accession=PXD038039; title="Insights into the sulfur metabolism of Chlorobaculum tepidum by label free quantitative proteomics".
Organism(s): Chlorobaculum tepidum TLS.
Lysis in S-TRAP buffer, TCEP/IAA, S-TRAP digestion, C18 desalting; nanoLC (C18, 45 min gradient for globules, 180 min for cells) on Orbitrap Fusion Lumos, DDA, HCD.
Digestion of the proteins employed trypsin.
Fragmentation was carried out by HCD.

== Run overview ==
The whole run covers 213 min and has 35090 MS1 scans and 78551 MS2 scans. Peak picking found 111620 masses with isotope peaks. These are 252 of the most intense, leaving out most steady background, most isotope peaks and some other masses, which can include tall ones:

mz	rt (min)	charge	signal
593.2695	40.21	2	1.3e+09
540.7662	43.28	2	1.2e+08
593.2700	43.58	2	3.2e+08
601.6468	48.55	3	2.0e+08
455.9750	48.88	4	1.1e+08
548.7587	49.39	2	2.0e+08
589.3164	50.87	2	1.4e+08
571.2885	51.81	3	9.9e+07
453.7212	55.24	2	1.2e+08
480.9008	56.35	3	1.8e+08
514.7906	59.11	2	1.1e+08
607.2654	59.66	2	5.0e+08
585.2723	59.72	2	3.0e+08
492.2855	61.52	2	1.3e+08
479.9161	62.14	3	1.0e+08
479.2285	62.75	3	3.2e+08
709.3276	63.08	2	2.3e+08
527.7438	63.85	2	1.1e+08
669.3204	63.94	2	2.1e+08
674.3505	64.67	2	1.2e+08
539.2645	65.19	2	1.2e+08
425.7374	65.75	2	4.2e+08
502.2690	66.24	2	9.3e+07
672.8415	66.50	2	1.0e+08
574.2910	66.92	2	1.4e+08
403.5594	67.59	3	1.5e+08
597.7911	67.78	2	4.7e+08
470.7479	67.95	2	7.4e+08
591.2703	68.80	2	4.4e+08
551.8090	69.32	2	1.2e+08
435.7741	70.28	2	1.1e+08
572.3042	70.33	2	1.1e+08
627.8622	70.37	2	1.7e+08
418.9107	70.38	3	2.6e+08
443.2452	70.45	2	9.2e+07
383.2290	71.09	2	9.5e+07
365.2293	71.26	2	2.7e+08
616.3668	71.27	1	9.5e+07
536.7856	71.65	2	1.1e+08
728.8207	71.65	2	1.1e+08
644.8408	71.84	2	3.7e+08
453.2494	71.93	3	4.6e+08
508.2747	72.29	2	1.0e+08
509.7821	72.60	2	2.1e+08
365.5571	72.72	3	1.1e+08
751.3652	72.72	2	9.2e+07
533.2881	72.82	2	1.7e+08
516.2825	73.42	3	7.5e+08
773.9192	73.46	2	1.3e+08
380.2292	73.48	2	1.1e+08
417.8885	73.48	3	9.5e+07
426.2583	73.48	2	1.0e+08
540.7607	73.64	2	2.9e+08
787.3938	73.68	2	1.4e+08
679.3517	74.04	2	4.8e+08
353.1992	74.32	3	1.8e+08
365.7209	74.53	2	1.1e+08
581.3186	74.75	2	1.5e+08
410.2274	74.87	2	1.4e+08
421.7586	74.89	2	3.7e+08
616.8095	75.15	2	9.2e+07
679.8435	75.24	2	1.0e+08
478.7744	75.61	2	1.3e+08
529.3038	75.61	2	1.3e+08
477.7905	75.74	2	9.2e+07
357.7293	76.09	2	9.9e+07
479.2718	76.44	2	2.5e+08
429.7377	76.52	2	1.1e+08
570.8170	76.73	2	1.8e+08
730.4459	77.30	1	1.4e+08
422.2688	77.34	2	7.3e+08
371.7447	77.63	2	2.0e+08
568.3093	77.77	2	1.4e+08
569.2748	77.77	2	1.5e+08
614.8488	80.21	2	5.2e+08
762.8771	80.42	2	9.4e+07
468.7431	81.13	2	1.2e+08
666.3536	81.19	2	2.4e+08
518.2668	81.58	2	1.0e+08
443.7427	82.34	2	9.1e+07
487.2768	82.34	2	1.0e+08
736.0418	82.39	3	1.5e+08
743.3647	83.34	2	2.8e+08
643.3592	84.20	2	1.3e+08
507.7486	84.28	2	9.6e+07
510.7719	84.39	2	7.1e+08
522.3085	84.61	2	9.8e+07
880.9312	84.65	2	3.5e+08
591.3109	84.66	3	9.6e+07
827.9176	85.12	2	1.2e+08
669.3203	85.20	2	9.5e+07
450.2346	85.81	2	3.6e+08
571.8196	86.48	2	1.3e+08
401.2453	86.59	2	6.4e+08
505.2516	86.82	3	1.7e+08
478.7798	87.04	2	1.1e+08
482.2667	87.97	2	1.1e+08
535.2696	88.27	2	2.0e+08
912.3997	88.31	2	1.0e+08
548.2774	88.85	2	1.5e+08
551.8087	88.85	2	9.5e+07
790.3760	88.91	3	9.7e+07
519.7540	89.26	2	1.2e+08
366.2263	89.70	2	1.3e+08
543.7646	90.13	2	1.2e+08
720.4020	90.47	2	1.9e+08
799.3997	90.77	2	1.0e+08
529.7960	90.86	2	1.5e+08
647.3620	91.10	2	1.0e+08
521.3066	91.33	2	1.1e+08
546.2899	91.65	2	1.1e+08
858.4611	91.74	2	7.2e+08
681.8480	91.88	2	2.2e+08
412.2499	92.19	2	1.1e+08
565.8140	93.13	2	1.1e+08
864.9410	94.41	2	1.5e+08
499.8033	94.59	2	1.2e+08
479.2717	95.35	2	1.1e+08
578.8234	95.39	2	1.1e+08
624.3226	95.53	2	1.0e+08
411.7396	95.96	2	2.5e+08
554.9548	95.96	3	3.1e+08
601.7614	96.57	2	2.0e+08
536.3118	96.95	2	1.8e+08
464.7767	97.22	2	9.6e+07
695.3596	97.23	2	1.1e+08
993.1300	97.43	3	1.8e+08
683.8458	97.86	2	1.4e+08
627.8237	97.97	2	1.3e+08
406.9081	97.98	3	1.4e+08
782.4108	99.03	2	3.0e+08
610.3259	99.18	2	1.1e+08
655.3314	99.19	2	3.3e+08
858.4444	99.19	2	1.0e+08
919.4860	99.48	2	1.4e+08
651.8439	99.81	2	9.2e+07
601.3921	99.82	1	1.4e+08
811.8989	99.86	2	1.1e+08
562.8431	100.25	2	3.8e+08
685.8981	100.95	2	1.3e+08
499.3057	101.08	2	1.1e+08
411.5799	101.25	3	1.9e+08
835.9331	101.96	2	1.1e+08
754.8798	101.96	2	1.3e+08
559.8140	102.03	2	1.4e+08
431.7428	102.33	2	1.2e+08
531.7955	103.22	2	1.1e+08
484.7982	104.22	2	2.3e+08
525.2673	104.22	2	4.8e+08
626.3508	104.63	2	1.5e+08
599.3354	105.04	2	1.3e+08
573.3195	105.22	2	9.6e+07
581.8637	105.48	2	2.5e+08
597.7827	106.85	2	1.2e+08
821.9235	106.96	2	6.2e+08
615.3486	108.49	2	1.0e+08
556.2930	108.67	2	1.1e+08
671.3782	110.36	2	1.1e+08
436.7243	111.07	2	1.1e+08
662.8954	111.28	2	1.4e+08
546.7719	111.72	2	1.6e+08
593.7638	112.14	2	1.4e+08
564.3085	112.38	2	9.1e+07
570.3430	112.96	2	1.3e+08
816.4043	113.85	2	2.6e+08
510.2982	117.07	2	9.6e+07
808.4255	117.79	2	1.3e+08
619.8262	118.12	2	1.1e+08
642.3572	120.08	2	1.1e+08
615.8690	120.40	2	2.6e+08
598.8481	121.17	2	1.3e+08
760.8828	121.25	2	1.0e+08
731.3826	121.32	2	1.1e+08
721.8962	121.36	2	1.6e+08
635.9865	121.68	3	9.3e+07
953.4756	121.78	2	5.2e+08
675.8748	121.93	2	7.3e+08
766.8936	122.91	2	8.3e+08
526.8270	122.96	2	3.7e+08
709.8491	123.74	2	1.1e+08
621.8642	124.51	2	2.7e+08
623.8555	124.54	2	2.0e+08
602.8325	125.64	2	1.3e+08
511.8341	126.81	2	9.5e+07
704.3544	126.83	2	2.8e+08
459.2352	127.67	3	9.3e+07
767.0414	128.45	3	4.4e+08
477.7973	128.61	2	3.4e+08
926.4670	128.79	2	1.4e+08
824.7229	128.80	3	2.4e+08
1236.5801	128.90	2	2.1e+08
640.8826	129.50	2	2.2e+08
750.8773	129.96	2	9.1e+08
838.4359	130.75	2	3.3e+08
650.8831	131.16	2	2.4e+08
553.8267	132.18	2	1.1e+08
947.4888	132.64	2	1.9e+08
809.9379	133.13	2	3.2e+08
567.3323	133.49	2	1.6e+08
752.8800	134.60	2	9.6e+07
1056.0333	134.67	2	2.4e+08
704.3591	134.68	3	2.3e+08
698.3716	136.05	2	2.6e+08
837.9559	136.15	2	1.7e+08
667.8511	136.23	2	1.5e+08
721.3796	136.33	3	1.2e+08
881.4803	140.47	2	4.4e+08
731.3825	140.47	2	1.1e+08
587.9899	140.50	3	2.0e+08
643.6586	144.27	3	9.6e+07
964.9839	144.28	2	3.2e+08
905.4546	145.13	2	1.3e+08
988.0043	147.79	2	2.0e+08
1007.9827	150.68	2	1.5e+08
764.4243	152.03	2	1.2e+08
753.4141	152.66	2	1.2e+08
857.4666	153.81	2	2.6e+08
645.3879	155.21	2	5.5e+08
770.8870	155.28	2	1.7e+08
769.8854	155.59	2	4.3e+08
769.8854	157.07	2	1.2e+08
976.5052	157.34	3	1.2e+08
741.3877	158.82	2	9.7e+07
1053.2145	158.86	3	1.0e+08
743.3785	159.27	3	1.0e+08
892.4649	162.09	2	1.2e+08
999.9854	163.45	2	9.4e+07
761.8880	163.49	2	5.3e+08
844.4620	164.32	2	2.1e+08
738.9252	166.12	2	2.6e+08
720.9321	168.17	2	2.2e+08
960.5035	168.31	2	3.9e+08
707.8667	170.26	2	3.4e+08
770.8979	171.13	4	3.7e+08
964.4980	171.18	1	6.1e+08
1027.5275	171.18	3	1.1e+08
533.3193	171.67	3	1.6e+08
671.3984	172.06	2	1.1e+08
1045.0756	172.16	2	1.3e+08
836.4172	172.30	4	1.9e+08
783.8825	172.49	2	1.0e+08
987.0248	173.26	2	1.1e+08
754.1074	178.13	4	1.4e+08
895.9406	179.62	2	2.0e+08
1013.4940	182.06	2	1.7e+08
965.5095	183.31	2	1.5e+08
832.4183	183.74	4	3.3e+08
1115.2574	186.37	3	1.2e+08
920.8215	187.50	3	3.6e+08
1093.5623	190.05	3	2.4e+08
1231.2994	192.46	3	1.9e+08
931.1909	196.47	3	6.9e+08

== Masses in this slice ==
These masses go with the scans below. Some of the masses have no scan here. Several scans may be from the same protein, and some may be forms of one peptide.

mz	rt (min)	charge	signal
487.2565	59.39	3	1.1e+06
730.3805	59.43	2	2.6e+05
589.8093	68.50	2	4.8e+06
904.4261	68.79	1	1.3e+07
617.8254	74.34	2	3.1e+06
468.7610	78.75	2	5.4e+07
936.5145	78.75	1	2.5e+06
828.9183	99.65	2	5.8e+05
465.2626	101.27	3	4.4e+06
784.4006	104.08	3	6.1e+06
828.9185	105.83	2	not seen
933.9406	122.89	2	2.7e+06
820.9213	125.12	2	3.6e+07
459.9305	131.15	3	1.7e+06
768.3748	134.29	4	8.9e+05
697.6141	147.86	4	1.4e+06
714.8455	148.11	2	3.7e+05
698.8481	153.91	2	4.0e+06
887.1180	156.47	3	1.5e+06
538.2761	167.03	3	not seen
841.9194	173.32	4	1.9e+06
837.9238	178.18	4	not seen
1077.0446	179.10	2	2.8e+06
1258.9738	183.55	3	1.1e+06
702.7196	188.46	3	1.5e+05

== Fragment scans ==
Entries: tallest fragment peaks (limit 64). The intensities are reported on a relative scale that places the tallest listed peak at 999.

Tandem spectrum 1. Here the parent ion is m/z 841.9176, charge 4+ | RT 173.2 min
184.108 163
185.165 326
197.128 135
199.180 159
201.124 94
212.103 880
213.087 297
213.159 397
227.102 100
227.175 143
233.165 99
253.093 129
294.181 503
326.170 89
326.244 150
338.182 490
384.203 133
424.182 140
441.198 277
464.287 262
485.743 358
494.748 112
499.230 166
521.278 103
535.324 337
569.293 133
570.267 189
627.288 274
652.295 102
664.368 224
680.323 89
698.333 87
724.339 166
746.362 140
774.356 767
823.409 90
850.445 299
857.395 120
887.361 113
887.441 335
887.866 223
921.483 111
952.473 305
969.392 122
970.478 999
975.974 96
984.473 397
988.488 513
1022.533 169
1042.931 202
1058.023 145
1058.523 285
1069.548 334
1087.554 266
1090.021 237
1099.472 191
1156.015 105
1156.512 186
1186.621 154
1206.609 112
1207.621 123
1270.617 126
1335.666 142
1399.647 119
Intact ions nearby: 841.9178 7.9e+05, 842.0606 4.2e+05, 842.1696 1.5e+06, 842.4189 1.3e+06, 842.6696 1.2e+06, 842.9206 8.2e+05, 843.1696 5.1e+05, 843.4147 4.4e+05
Proposed peptide: FVHDAGFLTVVPNPDLDKETM(+15.99)TAWEAGIFK (prob. 0.99)
Assignments:
m/z 184.11: internal PN-28
m/z 197.13: internal VP
m/z 201.12: internal TV
m/z 212.10: internal PN
m/z 213.09: internal PD
m/z 253.09: internal HD
m/z 294.18: y(2)
m/z 326.17: internal PDL
m/z 384.20: b(3)
m/z 424.18: internal PNPD
m/z 441.20: internal PDLD
m/z 464.29: y(4)
m/z 485.74: b(9)-18^2+
m/z 494.75: b(9)^2+
m/z 499.23: b(4)
m/z 535.32: y(5)
m/z 569.29: internal PDLDK
m/z 570.27: b(5)
m/z 627.29: b(6)
m/z 652.30: internal PNPDLD
m/z 664.37: y(6)
m/z 698.33: internal PDLDKE
m/z 746.36: a(7)
m/z 774.36: b(7)
m/z 850.45: y(7)
m/z 887.44: b(8)
m/z 921.48: y(8)
m/z 952.47: y(17)-64^2+
m/z 970.48: b(9)-18
m/z 984.47: y(17)^2+
m/z 988.49: b(9)
m/z 1022.53: y(9)
m/z 1058.02: y(19)-64^2+
m/z 1058.52: y(19)-64^2+ M+1
m/z 1069.55: b(10)-18
m/z 1087.55: b(10)
m/z 1090.02: y(19)^2+
m/z 1186.62: b(11)
m/z 1206.61: y(11)-64
m/z 1207.62: y(11)-64 M+1
m/z 1270.62: y(11)
m/z 1335.67: y(12)-64
m/z 1399.65: y(12)

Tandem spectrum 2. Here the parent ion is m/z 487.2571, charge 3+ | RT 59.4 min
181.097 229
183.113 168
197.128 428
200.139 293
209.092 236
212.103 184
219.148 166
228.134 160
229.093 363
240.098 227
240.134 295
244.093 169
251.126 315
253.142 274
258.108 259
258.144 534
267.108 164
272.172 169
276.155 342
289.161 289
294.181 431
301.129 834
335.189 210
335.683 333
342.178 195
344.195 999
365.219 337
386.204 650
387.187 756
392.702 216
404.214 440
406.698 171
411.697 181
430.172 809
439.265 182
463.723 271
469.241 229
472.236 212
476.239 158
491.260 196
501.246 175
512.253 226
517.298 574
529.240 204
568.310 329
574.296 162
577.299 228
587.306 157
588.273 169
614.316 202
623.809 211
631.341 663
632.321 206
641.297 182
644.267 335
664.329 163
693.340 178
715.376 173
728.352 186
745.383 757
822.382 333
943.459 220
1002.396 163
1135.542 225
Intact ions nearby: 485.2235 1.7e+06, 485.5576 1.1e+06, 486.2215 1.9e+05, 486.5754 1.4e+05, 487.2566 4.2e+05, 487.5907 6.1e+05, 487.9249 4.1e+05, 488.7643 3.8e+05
Proposed peptide: PVKNEFNNIQEK (prob. 0.99)
Assignments:
m/z 197.13: b(2)
m/z 258.14: y(2)-18
m/z 276.16: y(2)
m/z 342.18: internal NNI
m/z 386.20: y(3)-18
m/z 387.19: y(3)-17
m/z 404.21: y(3)
m/z 406.70: b(7)-17^2+
m/z 439.27: b(4)
m/z 463.72: b(8)-17^2+
m/z 472.24: b(8)^2+
m/z 517.30: y(4)
m/z 568.31: b(5)
m/z 614.32: y(5)-17
m/z 623.81: y(10)-17^2+
m/z 631.34: y(5)
m/z 632.32: y(10)^2+
m/z 715.38: b(6)
m/z 728.35: y(6)-17
m/z 745.38: y(6)
m/z 943.46: b(8)
m/z 1135.54: y(9)

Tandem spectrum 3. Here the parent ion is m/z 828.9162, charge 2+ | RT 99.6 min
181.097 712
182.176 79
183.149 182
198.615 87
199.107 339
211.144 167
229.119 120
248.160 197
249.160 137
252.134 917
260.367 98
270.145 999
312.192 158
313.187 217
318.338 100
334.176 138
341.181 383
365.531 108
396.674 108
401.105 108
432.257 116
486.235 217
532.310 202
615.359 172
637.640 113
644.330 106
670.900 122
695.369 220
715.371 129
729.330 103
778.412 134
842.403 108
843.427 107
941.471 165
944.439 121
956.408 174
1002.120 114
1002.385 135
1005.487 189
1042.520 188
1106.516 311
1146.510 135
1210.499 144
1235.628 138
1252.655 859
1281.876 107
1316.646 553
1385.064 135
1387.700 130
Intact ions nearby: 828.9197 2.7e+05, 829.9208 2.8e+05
Proposed peptide: PTAAPLTYM(+15.99)YGNITK (prob. 0.99)
Assignments:
m/z 181.10: b(2)-18
m/z 183.15: internal PL-28
m/z 199.11: b(2)
m/z 211.14: internal PL
m/z 248.16: y(2)
m/z 252.13: b(3)-18
m/z 270.15: b(3)
m/z 312.19: internal PLT
m/z 313.19: a(4)
m/z 341.18: b(4)
m/z 532.31: y(5)
m/z 695.37: y(6)
m/z 778.41: y(7)-64
m/z 842.40: y(7)
m/z 941.47: y(8)-64
m/z 944.44: b(9)-18
m/z 1005.49: y(8)
m/z 1042.52: y(9)-64
m/z 1106.52: y(9)
m/z 1252.66: y(11)-64
m/z 1316.65: y(11)
m/z 1387.70: y(12)

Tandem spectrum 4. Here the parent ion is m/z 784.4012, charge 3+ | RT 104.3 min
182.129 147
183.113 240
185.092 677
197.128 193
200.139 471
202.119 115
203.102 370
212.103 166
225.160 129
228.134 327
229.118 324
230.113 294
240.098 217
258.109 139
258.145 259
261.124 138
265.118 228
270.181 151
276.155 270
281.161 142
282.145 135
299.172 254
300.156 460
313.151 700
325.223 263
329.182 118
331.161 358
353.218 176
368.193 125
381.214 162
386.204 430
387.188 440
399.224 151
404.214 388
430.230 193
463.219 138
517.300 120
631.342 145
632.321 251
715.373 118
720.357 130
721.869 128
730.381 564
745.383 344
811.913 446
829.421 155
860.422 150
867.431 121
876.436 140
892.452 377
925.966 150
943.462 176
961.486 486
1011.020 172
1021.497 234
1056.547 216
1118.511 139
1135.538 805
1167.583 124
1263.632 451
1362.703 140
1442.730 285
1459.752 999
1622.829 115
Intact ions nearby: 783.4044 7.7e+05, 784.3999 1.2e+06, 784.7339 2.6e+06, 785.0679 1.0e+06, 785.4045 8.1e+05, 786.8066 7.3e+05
Compared with scan 2, this peptide measures about 891.43 Da heavier. Recurring here: scan 2's y(2), y(3), y(4), y(5), y(6), y(9) and y(10)^2+. Moved by the same mass: scan 2's b(5) to 1459.75 (b(13) here).
Proposed peptide: TTQVAVEYPVKNEFNNIQEK (prob. 0.99)
Assignments:
m/z 185.09: b(2)-18
m/z 197.13: internal PV
m/z 200.14: internal QV-28
m/z 202.12: internal TQ-28
m/z 203.10: b(2)
m/z 212.10: internal TQ-18
m/z 228.13: internal QV
m/z 229.12: internal VE
m/z 230.11: internal TQ
m/z 240.10: internal QE-18
m/z 258.11: internal QE
m/z 258.15: y(2)-18
m/z 261.12: internal YP
m/z 270.18: internal VAV
m/z 276.16: y(2)
m/z 282.15: internal AVE-18
m/z 299.17: internal QVA
m/z 300.16: internal AVE
m/z 313.15: b(3)-18
m/z 325.22: internal PVK
m/z 329.18: internal TQV
m/z 331.16: b(3)
m/z 386.20: y(3)-18
m/z 387.19: y(3)-17
m/z 399.22: internal VAVE
m/z 404.21: y(3)
m/z 430.23: b(4)
m/z 463.22: internal AVEY
m/z 517.30: y(4)
m/z 631.34: y(5)
m/z 632.32: y(10)^2+
m/z 715.37: internal PVKNEF
m/z 721.87: b(13)-17^2+
m/z 730.38: b(13)^2+
m/z 745.38: y(6)
m/z 811.91: y(13)^2+
m/z 867.43: y(14)-18^2+
m/z 876.44: y(14)^2+
m/z 925.97: y(15)^2+
m/z 961.49: y(16)^2+
m/z 1011.02: y(17)^2+
m/z 1021.50: y(8)
m/z 1118.51: y(9)-17
m/z 1135.54: y(9)
m/z 1263.63: y(10)
m/z 1362.70: y(11)
m/z 1442.73: b(13)-17
m/z 1459.75: b(13)
m/z 1622.83: y(13)

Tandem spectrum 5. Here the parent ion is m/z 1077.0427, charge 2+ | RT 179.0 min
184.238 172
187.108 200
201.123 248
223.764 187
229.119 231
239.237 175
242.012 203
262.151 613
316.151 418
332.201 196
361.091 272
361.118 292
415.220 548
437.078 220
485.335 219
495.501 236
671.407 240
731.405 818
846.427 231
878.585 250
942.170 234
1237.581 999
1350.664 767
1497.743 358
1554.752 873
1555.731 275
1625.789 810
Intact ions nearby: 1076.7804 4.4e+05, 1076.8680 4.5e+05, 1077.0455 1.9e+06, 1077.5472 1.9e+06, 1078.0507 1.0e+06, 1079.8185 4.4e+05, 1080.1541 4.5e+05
Proposed peptide: VSLDIAGFINNYDNLIESR (prob. 0.99)
Assignments:
m/z 187.11: b(2)
m/z 201.12: internal SL
m/z 229.12: internal LD
m/z 262.15: y(2)
m/z 316.15: internal SLD
m/z 415.22: b(4)
m/z 731.41: y(6)
m/z 846.43: y(7)
m/z 1237.58: y(10)
m/z 1350.66: y(11)
m/z 1497.74: y(12)
m/z 1554.75: y(13)
m/z 1625.79: y(14)

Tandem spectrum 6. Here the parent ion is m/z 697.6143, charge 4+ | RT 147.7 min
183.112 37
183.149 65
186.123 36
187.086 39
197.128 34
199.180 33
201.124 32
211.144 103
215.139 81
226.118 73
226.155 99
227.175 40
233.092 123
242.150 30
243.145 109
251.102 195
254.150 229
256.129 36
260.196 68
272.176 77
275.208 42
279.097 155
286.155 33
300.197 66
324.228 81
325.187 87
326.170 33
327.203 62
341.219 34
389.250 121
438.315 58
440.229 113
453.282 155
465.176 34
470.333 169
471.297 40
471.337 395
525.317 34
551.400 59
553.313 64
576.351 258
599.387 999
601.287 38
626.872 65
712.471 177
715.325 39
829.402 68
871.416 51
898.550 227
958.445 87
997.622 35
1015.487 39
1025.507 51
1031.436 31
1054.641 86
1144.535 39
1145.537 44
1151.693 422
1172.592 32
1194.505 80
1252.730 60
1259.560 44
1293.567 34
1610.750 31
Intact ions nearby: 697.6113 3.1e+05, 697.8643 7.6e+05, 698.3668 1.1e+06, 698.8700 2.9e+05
Proposed peptide: YDWSGVNKDEVEITPGVWIPINKK (prob. 0.99)
Assignments:
m/z 183.15: internal IP-28
m/z 197.13: internal IT-18
m/z 211.14: internal IP
m/z 215.14: internal IT
m/z 243.15: internal NK
m/z 251.10: a(2)
m/z 254.15: internal PGV
m/z 256.13: internal TPG
m/z 275.21: y(2)
m/z 279.10: b(2)
m/z 286.16: internal VW
m/z 300.20: y(5)^2+
m/z 324.23: internal IPI
m/z 325.19: internal PIN
m/z 389.25: y(3)
m/z 440.23: internal PGVW
m/z 453.28: internal PINK
m/z 465.18: b(3)
m/z 553.31: internal PGVWI
m/z 576.35: y(10)^2+
m/z 599.39: y(5)
m/z 626.87: y(11)^2+
m/z 712.47: y(6)
m/z 898.55: y(7)
m/z 997.62: y(8)
m/z 1054.64: y(9)
m/z 1151.69: y(10)
m/z 1194.51: b(10)
m/z 1252.73: y(11)
m/z 1293.57: b(11)

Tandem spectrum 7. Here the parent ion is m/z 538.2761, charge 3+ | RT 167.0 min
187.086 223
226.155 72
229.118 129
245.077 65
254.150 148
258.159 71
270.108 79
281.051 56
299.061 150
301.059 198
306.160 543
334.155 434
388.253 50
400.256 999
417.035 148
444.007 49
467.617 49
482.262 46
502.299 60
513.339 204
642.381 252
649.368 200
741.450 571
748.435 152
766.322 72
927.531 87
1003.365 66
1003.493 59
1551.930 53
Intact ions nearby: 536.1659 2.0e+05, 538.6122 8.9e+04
Proposed peptide: WYPGDFVVFNAGLK (prob. 0.90)
Assignments:
m/z 388.25: y(4)
m/z 502.30: y(5)
m/z 649.37: y(6)
m/z 748.44: y(7)
m/z 766.32: b(6)

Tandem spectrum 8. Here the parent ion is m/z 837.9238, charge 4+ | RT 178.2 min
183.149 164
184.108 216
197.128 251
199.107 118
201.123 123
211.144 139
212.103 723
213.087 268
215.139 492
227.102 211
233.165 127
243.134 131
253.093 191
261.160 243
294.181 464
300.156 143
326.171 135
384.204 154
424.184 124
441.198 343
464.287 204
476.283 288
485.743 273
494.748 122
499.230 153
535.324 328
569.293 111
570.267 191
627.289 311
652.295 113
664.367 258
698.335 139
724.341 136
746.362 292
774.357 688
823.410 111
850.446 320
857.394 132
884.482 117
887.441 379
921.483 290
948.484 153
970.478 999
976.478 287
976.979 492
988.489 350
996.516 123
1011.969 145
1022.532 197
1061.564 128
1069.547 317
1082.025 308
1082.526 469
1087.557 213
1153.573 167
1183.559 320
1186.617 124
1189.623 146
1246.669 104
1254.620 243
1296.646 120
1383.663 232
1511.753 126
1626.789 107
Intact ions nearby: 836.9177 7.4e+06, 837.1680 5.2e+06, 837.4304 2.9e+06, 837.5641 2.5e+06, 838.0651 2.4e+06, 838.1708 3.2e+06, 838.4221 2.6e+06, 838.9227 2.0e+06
Relative to scan 1, this peptide measures about 15.98 Da lighter. The peaks in common include scan 1's b(11), y(2), y(4), y(5), y(6), y(7), y(8) and y(9). Moved by the same mass, divided by the ion's charge: scan 1's y(11) to 1254.62, y(12) to 1383.66, y(17)^2+ to 976.48, y(19)^2+ to 1082.03.
Proposed peptide: FVHDAGFLTVVPNPDLDKETMTAWEAGIFK (prob. 0.99)
Assignments:
m/z 184.11: internal PN-28
m/z 197.13: internal VP
m/z 201.12: internal TV
m/z 212.10: internal PN
m/z 213.09: internal PD
m/z 215.14: internal LT
m/z 233.17: internal FL-28
m/z 253.09: internal HD
m/z 261.16: internal FL
m/z 294.18: y(2)
m/z 326.17: internal PDL
m/z 384.20: b(3)
m/z 424.18: internal PNPD
m/z 441.20: internal PDLD
m/z 464.29: y(4)
m/z 485.74: b(9)-18^2+
m/z 494.75: b(9)^2+
m/z 499.23: b(4)
m/z 535.32: y(5)
m/z 569.29: internal PDLDK
m/z 570.27: b(5)
m/z 627.29: b(6)
m/z 652.30: internal PNPDLD
m/z 664.37: y(6)
m/z 698.34: internal PDLDKE
m/z 746.36: a(7)
m/z 774.36: b(7)
m/z 850.45: y(7)
m/z 887.44: b(8)
m/z 921.48: y(8)
m/z 970.48: b(9)-18
m/z 976.48: y(17)^2+
m/z 976.98: y(17)^2+ M+1
m/z 988.49: b(9)
m/z 1022.53: y(9)
m/z 1069.55: b(10)-18
m/z 1082.03: y(19)^2+
m/z 1082.53: y(19)^2+ M+1
m/z 1087.56: b(10)
m/z 1153.57: y(10)
m/z 1186.62: b(11)
m/z 1254.62: y(11)
m/z 1383.66: y(12)
m/z 1511.75: y(13)
m/z 1626.79: y(14)

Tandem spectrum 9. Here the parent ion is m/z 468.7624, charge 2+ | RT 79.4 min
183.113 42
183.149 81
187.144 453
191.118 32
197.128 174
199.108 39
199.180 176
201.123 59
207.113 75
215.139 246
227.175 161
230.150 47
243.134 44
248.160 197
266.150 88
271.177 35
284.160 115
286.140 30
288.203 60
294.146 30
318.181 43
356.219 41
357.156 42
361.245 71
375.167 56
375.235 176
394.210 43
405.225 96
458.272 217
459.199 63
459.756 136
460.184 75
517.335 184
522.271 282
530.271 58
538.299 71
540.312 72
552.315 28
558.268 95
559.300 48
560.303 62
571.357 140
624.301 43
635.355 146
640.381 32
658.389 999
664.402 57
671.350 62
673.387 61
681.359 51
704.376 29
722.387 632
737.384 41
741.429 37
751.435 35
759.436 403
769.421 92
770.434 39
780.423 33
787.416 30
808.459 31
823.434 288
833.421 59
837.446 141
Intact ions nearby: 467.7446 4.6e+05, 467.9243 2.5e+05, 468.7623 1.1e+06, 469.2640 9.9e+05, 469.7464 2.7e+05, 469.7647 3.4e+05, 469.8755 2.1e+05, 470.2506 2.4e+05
Proposed peptide: LTSLM(+15.99)SLR (prob. 0.99)
Assignments:
m/z 187.14: a(2)
m/z 197.13: b(2)-18
m/z 215.14: b(2)
m/z 271.18: y(2)-17
m/z 284.16: b(3)-18
m/z 288.20: y(2)
m/z 318.18: y(5)^2+
m/z 375.24: y(3)
m/z 458.27: y(4)-64
m/z 459.76: parent-18^2+
m/z 522.27: y(4)
m/z 571.36: y(5)-64
m/z 635.36: y(5)
m/z 658.39: y(6)-64
m/z 704.38: y(6)-18
m/z 722.39: y(6)
m/z 759.44: y(7)-64
m/z 823.43: y(7)
Likely interfering peptide: QGSFGVLTK (2+, m/z 468.76): y(2) 248.16, y(3) 361.25, y(5) 517.34, y(6) 664.40, y(7) 751.44, y(8) 808.46

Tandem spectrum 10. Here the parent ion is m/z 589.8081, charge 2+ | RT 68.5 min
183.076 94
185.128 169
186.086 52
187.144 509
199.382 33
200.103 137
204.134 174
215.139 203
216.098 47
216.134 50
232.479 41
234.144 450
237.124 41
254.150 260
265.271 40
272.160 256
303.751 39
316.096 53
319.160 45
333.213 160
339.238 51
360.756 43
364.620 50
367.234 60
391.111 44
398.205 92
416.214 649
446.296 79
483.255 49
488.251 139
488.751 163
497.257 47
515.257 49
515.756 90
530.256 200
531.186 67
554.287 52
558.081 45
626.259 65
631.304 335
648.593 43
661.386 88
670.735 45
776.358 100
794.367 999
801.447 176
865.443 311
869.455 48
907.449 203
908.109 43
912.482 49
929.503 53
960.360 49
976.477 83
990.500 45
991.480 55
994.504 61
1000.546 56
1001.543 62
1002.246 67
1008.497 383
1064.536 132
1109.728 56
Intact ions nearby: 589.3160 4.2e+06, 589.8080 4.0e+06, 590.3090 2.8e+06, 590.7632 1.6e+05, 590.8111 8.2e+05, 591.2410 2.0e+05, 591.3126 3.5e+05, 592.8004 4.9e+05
Proposed peptide: AVTLYTNPDGK (prob. 0.99)
Assignments:
m/z 187.14: internal TL-28
m/z 204.13: y(2)
m/z 215.14: internal TL
m/z 216.10: internal TN
m/z 254.15: b(3)-18
m/z 272.16: b(3)
m/z 319.16: y(3)
m/z 367.23: b(4)-18
m/z 398.21: y(4)-18
m/z 416.21: y(4)
m/z 530.26: y(5)
m/z 554.29: y(10)^2+
m/z 631.30: y(6)
m/z 776.36: y(7)-18
m/z 794.37: y(7)
m/z 907.45: y(8)
m/z 991.48: y(9)-17
m/z 1008.50: y(9)
Likely interfering peptide: IAQGM(+15.99)NTLVSK (2+, m/z 589.32): b(2) 185.13, y(2) 234.14, y(3) 333.21, y(4) 446.30, y(6) 661.39, y(8) 865.44, y(10) 1064.54

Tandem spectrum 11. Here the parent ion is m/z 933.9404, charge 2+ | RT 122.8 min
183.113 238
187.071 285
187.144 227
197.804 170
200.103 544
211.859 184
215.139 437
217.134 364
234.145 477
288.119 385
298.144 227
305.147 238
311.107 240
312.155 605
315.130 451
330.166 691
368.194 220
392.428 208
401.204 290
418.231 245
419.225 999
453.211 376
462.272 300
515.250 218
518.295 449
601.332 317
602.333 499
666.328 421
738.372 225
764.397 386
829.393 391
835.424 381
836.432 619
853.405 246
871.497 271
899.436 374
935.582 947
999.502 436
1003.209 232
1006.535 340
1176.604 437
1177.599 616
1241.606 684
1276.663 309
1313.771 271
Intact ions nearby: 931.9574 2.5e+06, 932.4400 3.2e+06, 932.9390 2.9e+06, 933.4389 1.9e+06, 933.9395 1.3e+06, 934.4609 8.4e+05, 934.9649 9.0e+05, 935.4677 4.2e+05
Proposed peptide: unknown

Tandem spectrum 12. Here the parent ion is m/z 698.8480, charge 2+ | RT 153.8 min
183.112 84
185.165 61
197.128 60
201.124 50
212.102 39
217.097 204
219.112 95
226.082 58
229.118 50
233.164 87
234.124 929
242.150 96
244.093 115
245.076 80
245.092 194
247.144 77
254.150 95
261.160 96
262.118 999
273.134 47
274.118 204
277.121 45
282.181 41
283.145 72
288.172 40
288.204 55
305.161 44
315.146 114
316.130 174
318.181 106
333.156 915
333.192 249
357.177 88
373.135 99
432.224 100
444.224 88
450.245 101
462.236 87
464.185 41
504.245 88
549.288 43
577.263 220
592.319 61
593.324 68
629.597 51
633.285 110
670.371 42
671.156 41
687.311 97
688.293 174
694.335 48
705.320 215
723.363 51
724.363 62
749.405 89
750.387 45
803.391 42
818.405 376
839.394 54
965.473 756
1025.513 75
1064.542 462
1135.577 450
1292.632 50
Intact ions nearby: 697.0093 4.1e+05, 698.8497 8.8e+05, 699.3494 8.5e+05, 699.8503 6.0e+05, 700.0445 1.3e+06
Proposed peptide: NFAVFLQDEWK (prob. 0.99)
Assignments:
m/z 219.11: internal FA
m/z 233.16: internal FL-28
m/z 234.12: a(2)
m/z 242.15: internal LQ
m/z 244.09: internal QD
m/z 245.08: internal DE
m/z 245.09: b(2)-17
m/z 247.14: internal VF
m/z 261.16: internal FL
m/z 262.12: b(2)
m/z 305.16: a(3)
m/z 315.15: b(3)-18
m/z 316.13: b(3)-17
m/z 318.18: internal FAV
m/z 333.16: b(3)
m/z 333.19: y(2)
m/z 357.18: internal LQD
m/z 373.14: internal QDE
m/z 432.22: b(4)
m/z 444.22: y(3)-18
m/z 462.24: y(3)
m/z 504.25: internal FLQD
m/z 577.26: y(4)
m/z 687.31: y(5)-18
m/z 688.29: y(5)-17
m/z 705.32: y(5)
m/z 818.41: y(6)
m/z 965.47: y(7)
m/z 1064.54: y(8)
m/z 1135.58: y(9)
Likely interfering peptide: HNVVPM(+15.99)VEEMADMAFQAR (3+, m/z 697.65): b(4) 450.25, y(5) 592.32, b(6) 694.34, y(6) 723.36

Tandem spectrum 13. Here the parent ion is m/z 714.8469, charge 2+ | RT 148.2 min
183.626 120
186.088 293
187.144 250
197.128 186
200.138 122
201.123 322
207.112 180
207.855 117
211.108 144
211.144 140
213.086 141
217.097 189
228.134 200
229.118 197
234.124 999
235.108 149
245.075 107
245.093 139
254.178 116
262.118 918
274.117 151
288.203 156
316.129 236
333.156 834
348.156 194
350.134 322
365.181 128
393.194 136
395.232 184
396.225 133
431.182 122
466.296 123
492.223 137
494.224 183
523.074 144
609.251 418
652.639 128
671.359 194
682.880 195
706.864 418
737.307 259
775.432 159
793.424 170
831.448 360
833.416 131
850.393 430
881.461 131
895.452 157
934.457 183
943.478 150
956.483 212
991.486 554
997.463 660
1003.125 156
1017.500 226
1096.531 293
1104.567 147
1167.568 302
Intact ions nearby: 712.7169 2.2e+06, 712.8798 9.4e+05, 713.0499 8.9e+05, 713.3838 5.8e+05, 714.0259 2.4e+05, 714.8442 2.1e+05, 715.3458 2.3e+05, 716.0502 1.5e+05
Against scan 12, the neutral mass is about 32.00 Da heavier. Shared peaks include that scan's b(2) and b(3). Shifted by that mass: that scan's y(2) to 365.18, y(3) to 494.22, y(4) to 609.25, y(5) to 737.31, y(6) to 850.39.
Proposed peptide: NFAVFLQDEW(+31.99)K (prob. 0.90)
Assignments:
m/z 234.12: a(2)
m/z 245.08: internal DE
m/z 245.09: b(2)-17
m/z 262.12: b(2)
m/z 316.13: b(3)-17
m/z 333.16: b(3)
m/z 348.16: y(2)-17
m/z 365.18: y(2)
m/z 494.22: y(3)
m/z 609.25: y(4)
m/z 737.31: y(5)
m/z 850.39: y(6)
m/z 997.46: y(7)
m/z 1096.53: y(8)
m/z 1167.57: y(9)

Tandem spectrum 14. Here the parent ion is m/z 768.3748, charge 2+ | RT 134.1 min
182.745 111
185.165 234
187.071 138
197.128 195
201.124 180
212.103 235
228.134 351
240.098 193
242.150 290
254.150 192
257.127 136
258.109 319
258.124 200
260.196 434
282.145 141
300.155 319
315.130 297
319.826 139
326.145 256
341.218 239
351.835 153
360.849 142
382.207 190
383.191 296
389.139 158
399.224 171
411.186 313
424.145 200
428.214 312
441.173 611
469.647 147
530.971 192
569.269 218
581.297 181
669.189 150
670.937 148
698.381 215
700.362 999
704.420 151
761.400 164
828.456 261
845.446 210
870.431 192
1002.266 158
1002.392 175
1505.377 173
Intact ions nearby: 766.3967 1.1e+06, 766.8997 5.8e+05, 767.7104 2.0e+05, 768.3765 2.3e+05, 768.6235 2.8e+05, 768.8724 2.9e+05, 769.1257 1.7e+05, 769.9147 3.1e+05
Proposed peptide: no confident match

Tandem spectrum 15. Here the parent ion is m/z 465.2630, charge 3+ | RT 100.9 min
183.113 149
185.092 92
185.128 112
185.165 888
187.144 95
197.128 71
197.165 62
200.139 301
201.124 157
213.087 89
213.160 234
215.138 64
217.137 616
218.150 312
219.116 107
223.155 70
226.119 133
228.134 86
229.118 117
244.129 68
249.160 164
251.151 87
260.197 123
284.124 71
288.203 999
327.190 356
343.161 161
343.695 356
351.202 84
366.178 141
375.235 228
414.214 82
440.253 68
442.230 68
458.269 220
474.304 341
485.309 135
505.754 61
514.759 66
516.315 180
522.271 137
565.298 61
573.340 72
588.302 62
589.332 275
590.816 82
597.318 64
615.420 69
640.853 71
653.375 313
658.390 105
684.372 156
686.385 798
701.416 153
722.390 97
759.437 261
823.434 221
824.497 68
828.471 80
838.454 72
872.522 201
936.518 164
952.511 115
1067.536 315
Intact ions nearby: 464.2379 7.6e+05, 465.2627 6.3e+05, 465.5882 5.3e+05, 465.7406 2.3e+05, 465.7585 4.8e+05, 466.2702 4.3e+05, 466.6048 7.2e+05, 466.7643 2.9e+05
Relative to scan 9, this peptide measures about 457.26 Da heavier. The peaks in common include scan 9's b(2), y(2), y(3), y(4), y(6) and y(7).
Proposed peptide: ITDKLTSLM(+15.99)SLR (prob. 0.99)
Assignments:
m/z 187.14: a(2)
m/z 197.13: b(2)-18
m/z 215.14: b(2)
m/z 288.20: y(2)
m/z 375.24: y(3)
m/z 440.25: b(4)-18
m/z 458.27: b(4)
m/z 522.27: y(4)
m/z 640.85: y(11)^2+
m/z 658.39: y(6)-64
m/z 722.39: y(6)
m/z 759.44: b(7)
m/z 823.43: y(7)
m/z 872.52: b(8)
m/z 936.52: y(8)

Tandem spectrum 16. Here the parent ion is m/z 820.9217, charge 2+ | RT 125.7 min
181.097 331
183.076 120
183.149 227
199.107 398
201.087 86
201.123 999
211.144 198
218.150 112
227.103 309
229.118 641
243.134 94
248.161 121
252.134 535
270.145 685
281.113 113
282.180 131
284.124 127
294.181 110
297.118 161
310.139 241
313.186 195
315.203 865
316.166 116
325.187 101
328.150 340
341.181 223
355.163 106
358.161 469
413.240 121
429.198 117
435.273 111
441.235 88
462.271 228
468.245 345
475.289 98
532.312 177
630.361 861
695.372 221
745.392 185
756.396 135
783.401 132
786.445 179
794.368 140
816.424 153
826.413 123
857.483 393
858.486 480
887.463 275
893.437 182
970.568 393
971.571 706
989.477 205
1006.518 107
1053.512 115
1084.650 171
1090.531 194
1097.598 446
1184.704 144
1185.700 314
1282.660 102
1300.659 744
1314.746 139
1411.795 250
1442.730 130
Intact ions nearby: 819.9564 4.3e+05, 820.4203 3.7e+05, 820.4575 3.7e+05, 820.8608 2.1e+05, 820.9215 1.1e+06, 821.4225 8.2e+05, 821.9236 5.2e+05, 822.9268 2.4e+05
Against scan 3, this peptide measures about 15.99 Da lighter. The peaks in common include scan 3's b(2), b(3), b(4), y(2), y(5) and y(6). Moved by the same mass: that scan's y(7) to 826.41, y(8) to 989.48, y(9) to 1090.53, y(11) to 1300.66.
Proposed peptide: PTAAPLTYMYGNITK (prob. 0.99)
Assignments:
m/z 181.10: b(2)-18
m/z 199.11: b(2)
m/z 248.16: y(2)
m/z 252.13: b(3)-18
m/z 270.15: b(3)
m/z 282.18: internal APL
m/z 313.19: a(4)
m/z 341.18: b(4)
m/z 475.29: y(4)
m/z 532.31: y(5)
m/z 695.37: y(6)
m/z 826.41: y(7)
m/z 989.48: y(8)
m/z 1090.53: y(9)
m/z 1282.66: y(11)-18
m/z 1300.66: y(11)
m/z 1442.73: y(13)

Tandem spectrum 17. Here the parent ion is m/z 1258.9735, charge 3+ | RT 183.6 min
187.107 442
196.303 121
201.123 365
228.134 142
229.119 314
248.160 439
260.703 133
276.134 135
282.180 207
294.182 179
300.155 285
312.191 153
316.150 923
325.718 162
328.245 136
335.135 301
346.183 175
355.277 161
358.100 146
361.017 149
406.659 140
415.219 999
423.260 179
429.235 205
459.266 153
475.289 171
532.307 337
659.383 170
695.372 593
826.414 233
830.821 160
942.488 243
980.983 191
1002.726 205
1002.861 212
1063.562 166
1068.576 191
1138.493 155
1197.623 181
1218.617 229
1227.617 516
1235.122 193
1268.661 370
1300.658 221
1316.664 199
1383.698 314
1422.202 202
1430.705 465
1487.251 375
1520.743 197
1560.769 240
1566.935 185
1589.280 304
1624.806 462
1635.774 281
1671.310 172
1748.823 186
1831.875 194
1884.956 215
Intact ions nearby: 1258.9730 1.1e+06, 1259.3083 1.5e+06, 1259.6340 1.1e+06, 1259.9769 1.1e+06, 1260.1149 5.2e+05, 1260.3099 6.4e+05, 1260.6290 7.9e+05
Against scan 16, this peptide measures about 2134.07 Da heavier. Recurring here: scan 16's y(2), y(4), y(5), y(6), y(7) and y(11).
Proposed peptide: VSLDIAGFINNYDNLIESRPTAAPLTYMYGNITK (prob. 0.90)
Assignments:
m/z 187.11: b(2)
m/z 248.16: y(2)
m/z 276.13: internal AGF
m/z 282.18: b(3)-18
m/z 294.18: internal PLT-18
m/z 300.16: internal DIA
m/z 312.19: internal PLT
m/z 316.15: internal SLD
m/z 335.14: internal YGN
m/z 415.22: b(4)
m/z 429.24: internal SLDI
m/z 475.29: y(4)
m/z 532.31: y(5)
m/z 695.37: y(6)
m/z 826.41: y(7)
m/z 942.49: y(17)^2+
m/z 1063.56: y(19)^2+
m/z 1300.66: y(11)

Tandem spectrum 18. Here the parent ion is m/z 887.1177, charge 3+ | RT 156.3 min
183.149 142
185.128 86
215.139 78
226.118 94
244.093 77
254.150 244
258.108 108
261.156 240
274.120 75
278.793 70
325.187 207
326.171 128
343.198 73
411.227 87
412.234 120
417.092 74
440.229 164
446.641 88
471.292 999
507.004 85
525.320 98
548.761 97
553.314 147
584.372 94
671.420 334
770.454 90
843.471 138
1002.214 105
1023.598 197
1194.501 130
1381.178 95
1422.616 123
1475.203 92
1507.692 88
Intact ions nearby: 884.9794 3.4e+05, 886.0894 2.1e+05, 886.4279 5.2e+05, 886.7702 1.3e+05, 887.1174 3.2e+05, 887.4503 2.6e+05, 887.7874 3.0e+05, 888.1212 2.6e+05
Relative to scan 6, this peptide measures about 128.10 Da lighter. Recurring here: scan 6's b(10). Shifted by that mass: that scan's y(3) to 261.16 (y(2) here), y(5) to 471.29 (y(4) here), y(6) to 584.37 (y(5) here), y(7) to 770.45 (y(6) here), y(10) to 1023.60 (y(9) here).
Proposed peptide: YDWSGVNKDEVEITPGVWIPINK (prob. 0.90)
Assignments:
m/z 254.15: internal PGV
m/z 261.16: y(2)
m/z 325.19: internal PIN
m/z 440.23: internal PGVW
m/z 471.29: y(4)
m/z 553.31: internal PGVWI
m/z 584.37: y(5)
m/z 770.45: y(6)
m/z 1023.60: y(9)
m/z 1194.50: b(10)
m/z 1422.62: b(12)

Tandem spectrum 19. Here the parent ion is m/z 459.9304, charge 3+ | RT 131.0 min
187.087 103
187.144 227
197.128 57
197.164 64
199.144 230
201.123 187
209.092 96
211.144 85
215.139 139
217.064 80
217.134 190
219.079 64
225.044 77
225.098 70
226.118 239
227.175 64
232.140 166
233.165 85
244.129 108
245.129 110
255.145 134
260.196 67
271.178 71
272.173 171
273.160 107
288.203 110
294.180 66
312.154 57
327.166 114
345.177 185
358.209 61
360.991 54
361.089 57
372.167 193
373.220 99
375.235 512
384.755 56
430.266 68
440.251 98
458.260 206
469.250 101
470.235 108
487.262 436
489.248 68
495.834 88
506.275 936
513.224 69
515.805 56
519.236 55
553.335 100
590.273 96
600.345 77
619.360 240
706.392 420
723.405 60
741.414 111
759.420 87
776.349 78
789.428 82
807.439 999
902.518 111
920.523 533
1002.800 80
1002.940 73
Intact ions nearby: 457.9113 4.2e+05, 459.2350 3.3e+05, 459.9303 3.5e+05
Compared with scan 15, this peptide measures about 16.00 Da lighter. Shared peaks include scan 15's b(2), b(4), b(7), y(2) and y(3). Shifted by that mass: scan 15's y(4) to 506.28, y(6) to 706.39, y(7) to 807.44, y(8) to 920.52.
Proposed peptide: ITDKLTSLMSLR (prob. 0.99)
Assignments:
m/z 187.14: a(2)
m/z 197.13: b(2)-18
m/z 201.12: internal SL
m/z 215.14: b(2)
m/z 219.08: internal MS
m/z 244.13: internal DK
m/z 245.13: y(4)-17^2+
m/z 271.18: y(2)-17
m/z 288.20: y(2)
m/z 312.15: b(3)-18
m/z 327.17: internal TDK-18
m/z 345.18: internal TDK
m/z 358.21: y(3)-17
m/z 375.24: y(3)
m/z 430.27: a(4)
m/z 440.25: b(4)-18
m/z 458.26: b(4)
m/z 489.25: y(4)-17
m/z 506.28: y(4)
m/z 515.81: y(9)-18^2+
m/z 553.34: b(5)-18
m/z 619.36: y(5)
m/z 706.39: y(6)
m/z 741.41: b(7)-18
m/z 759.42: b(7)
m/z 789.43: y(7)-18
m/z 807.44: y(7)
m/z 902.52: y(8)-18
m/z 920.52: y(8)
Likely interfering peptide: FSHFAWLNTPR (3+, m/z 459.23): y(2) 272.17, b(3) 372.17, y(3) 373.22, y(4) 487.26, b(4) 519.24, b(5) 590.27, y(5) 600.35, b(6) 776.35

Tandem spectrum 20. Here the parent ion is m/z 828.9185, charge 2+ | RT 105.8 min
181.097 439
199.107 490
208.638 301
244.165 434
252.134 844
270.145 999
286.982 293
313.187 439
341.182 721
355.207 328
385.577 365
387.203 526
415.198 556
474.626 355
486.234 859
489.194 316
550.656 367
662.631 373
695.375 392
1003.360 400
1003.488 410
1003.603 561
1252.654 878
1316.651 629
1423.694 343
Same precursor as scan 3, but 6 min later. Recurring here: that scan's b(2), b(3), b(4), y(6) and y(11).
Proposed peptide: PTAAPLTYM(+15.99)YGNITK (prob. 0.90)
Assignments:
m/z 181.10: b(2)-18
m/z 199.11: b(2)
m/z 252.13: b(3)-18
m/z 270.15: b(3)
m/z 313.19: a(4)
m/z 341.18: b(4)
m/z 695.38: y(6)
m/z 1252.65: y(11)-64
m/z 1316.65: y(11)

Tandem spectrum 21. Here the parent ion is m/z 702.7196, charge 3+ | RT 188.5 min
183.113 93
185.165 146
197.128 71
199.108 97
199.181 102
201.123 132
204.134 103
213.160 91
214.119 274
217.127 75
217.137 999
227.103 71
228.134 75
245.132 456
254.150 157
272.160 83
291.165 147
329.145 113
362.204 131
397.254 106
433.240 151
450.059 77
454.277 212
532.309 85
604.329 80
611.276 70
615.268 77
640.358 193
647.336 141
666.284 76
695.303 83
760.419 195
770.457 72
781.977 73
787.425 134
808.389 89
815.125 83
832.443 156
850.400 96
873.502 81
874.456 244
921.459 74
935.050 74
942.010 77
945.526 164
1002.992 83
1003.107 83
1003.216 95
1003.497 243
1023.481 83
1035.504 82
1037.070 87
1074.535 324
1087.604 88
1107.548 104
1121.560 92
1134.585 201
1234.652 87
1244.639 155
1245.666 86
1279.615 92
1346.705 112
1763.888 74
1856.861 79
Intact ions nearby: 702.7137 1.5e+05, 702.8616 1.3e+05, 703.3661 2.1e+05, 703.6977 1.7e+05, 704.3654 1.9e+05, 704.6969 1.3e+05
Proposed peptide: unknown

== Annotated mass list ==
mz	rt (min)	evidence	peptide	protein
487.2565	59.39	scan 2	PVKNEFNNIQEK	Ferric siderophore receptor, putative, TonB receptor family (Q8KB41)
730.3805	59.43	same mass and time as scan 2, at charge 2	PVKNEFNNIQEK	Ferric siderophore receptor, putative, TonB receptor family (Q8KB41)
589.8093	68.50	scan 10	AVTLYTNPDGK	Ferric siderophore receptor, putative, TonB receptor family (Q8KB41)
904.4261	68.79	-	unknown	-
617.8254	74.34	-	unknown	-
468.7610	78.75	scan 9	LTSLM(+15.99)SLR	Ferric siderophore receptor, putative, TonB receptor family (Q8KB41)
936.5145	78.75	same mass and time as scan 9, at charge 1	LTSLM(+15.99)SLR	Ferric siderophore receptor, putative, TonB receptor family (Q8KB41)
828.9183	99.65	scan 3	PTAAPLTYM(+15.99)YGNITK	Ferric siderophore receptor, putative, TonB receptor family (Q8KB41)
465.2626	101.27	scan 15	ITDKLTSLM(+15.99)SLR	Ferric siderophore receptor, putative, TonB receptor family (Q8KB41)
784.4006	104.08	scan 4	TTQVAVEYPVKNEFNNIQEK	Ferric siderophore receptor, putative, TonB receptor family (Q8KB41)
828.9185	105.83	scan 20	PTAAPLTYM(+15.99)YGNITK	Ferric siderophore receptor, putative, TonB receptor family (Q8KB41)
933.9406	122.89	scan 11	unknown	-
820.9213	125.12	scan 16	PTAAPLTYMYGNITK	Ferric siderophore receptor, putative, TonB receptor family (Q8KB41)
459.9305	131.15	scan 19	ITDKLTSLMSLR	Ferric siderophore receptor, putative, TonB receptor family (Q8KB41)
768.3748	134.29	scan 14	unknown	-
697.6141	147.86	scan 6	YDWSGVNKDEVEITPGVWIPINKK	Ferric siderophore receptor, putative, TonB receptor family (Q8KB41)
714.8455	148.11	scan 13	NFAVFLQDEW(+31.99)K	Ferric siderophore receptor, putative, TonB receptor family (Q8KB41)
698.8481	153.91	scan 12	NFAVFLQDEWK	Ferric siderophore receptor, putative, TonB receptor family (Q8KB41)
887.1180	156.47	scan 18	YDWSGVNKDEVEITPGVWIPINK	Ferric siderophore receptor, putative, TonB receptor family (Q8KB41)
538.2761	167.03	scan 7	WYPGDFVVFNAGLK	Ferric siderophore receptor, putative, TonB receptor family (Q8KB41)
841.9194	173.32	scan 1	FVHDAGFLTVVPNPDLDKETM(+15.99)TAWEAGIFK	Ferric siderophore receptor, putative, TonB receptor family (Q8KB41)
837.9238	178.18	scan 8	FVHDAGFLTVVPNPDLDKETMTAWEAGIFK	Ferric siderophore receptor, putative, TonB receptor family (Q8KB41)
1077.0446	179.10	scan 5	VSLDIAGFINNYDNLIESR	Ferric siderophore receptor, putative, TonB receptor family (Q8KB41)
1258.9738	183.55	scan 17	VSLDIAGFINNYDNLIESRPTAAPLTYMYGNITK	Ferric siderophore receptor, putative, TonB receptor family (Q8KB41)
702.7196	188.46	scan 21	unknown	-

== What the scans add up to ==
- Scans 1, 2, 3, 4, 5, 6, 7, 8, 9, 10, 12, 13, 15, 16, 17, 18, 19 and 20: 13 peptides of Ferric siderophore receptor, putative, TonB receptor family (CT1953, Q8KB41). These scans cover residues 520-586, 624-653, 659-692 and 778-802 of its 844 residues.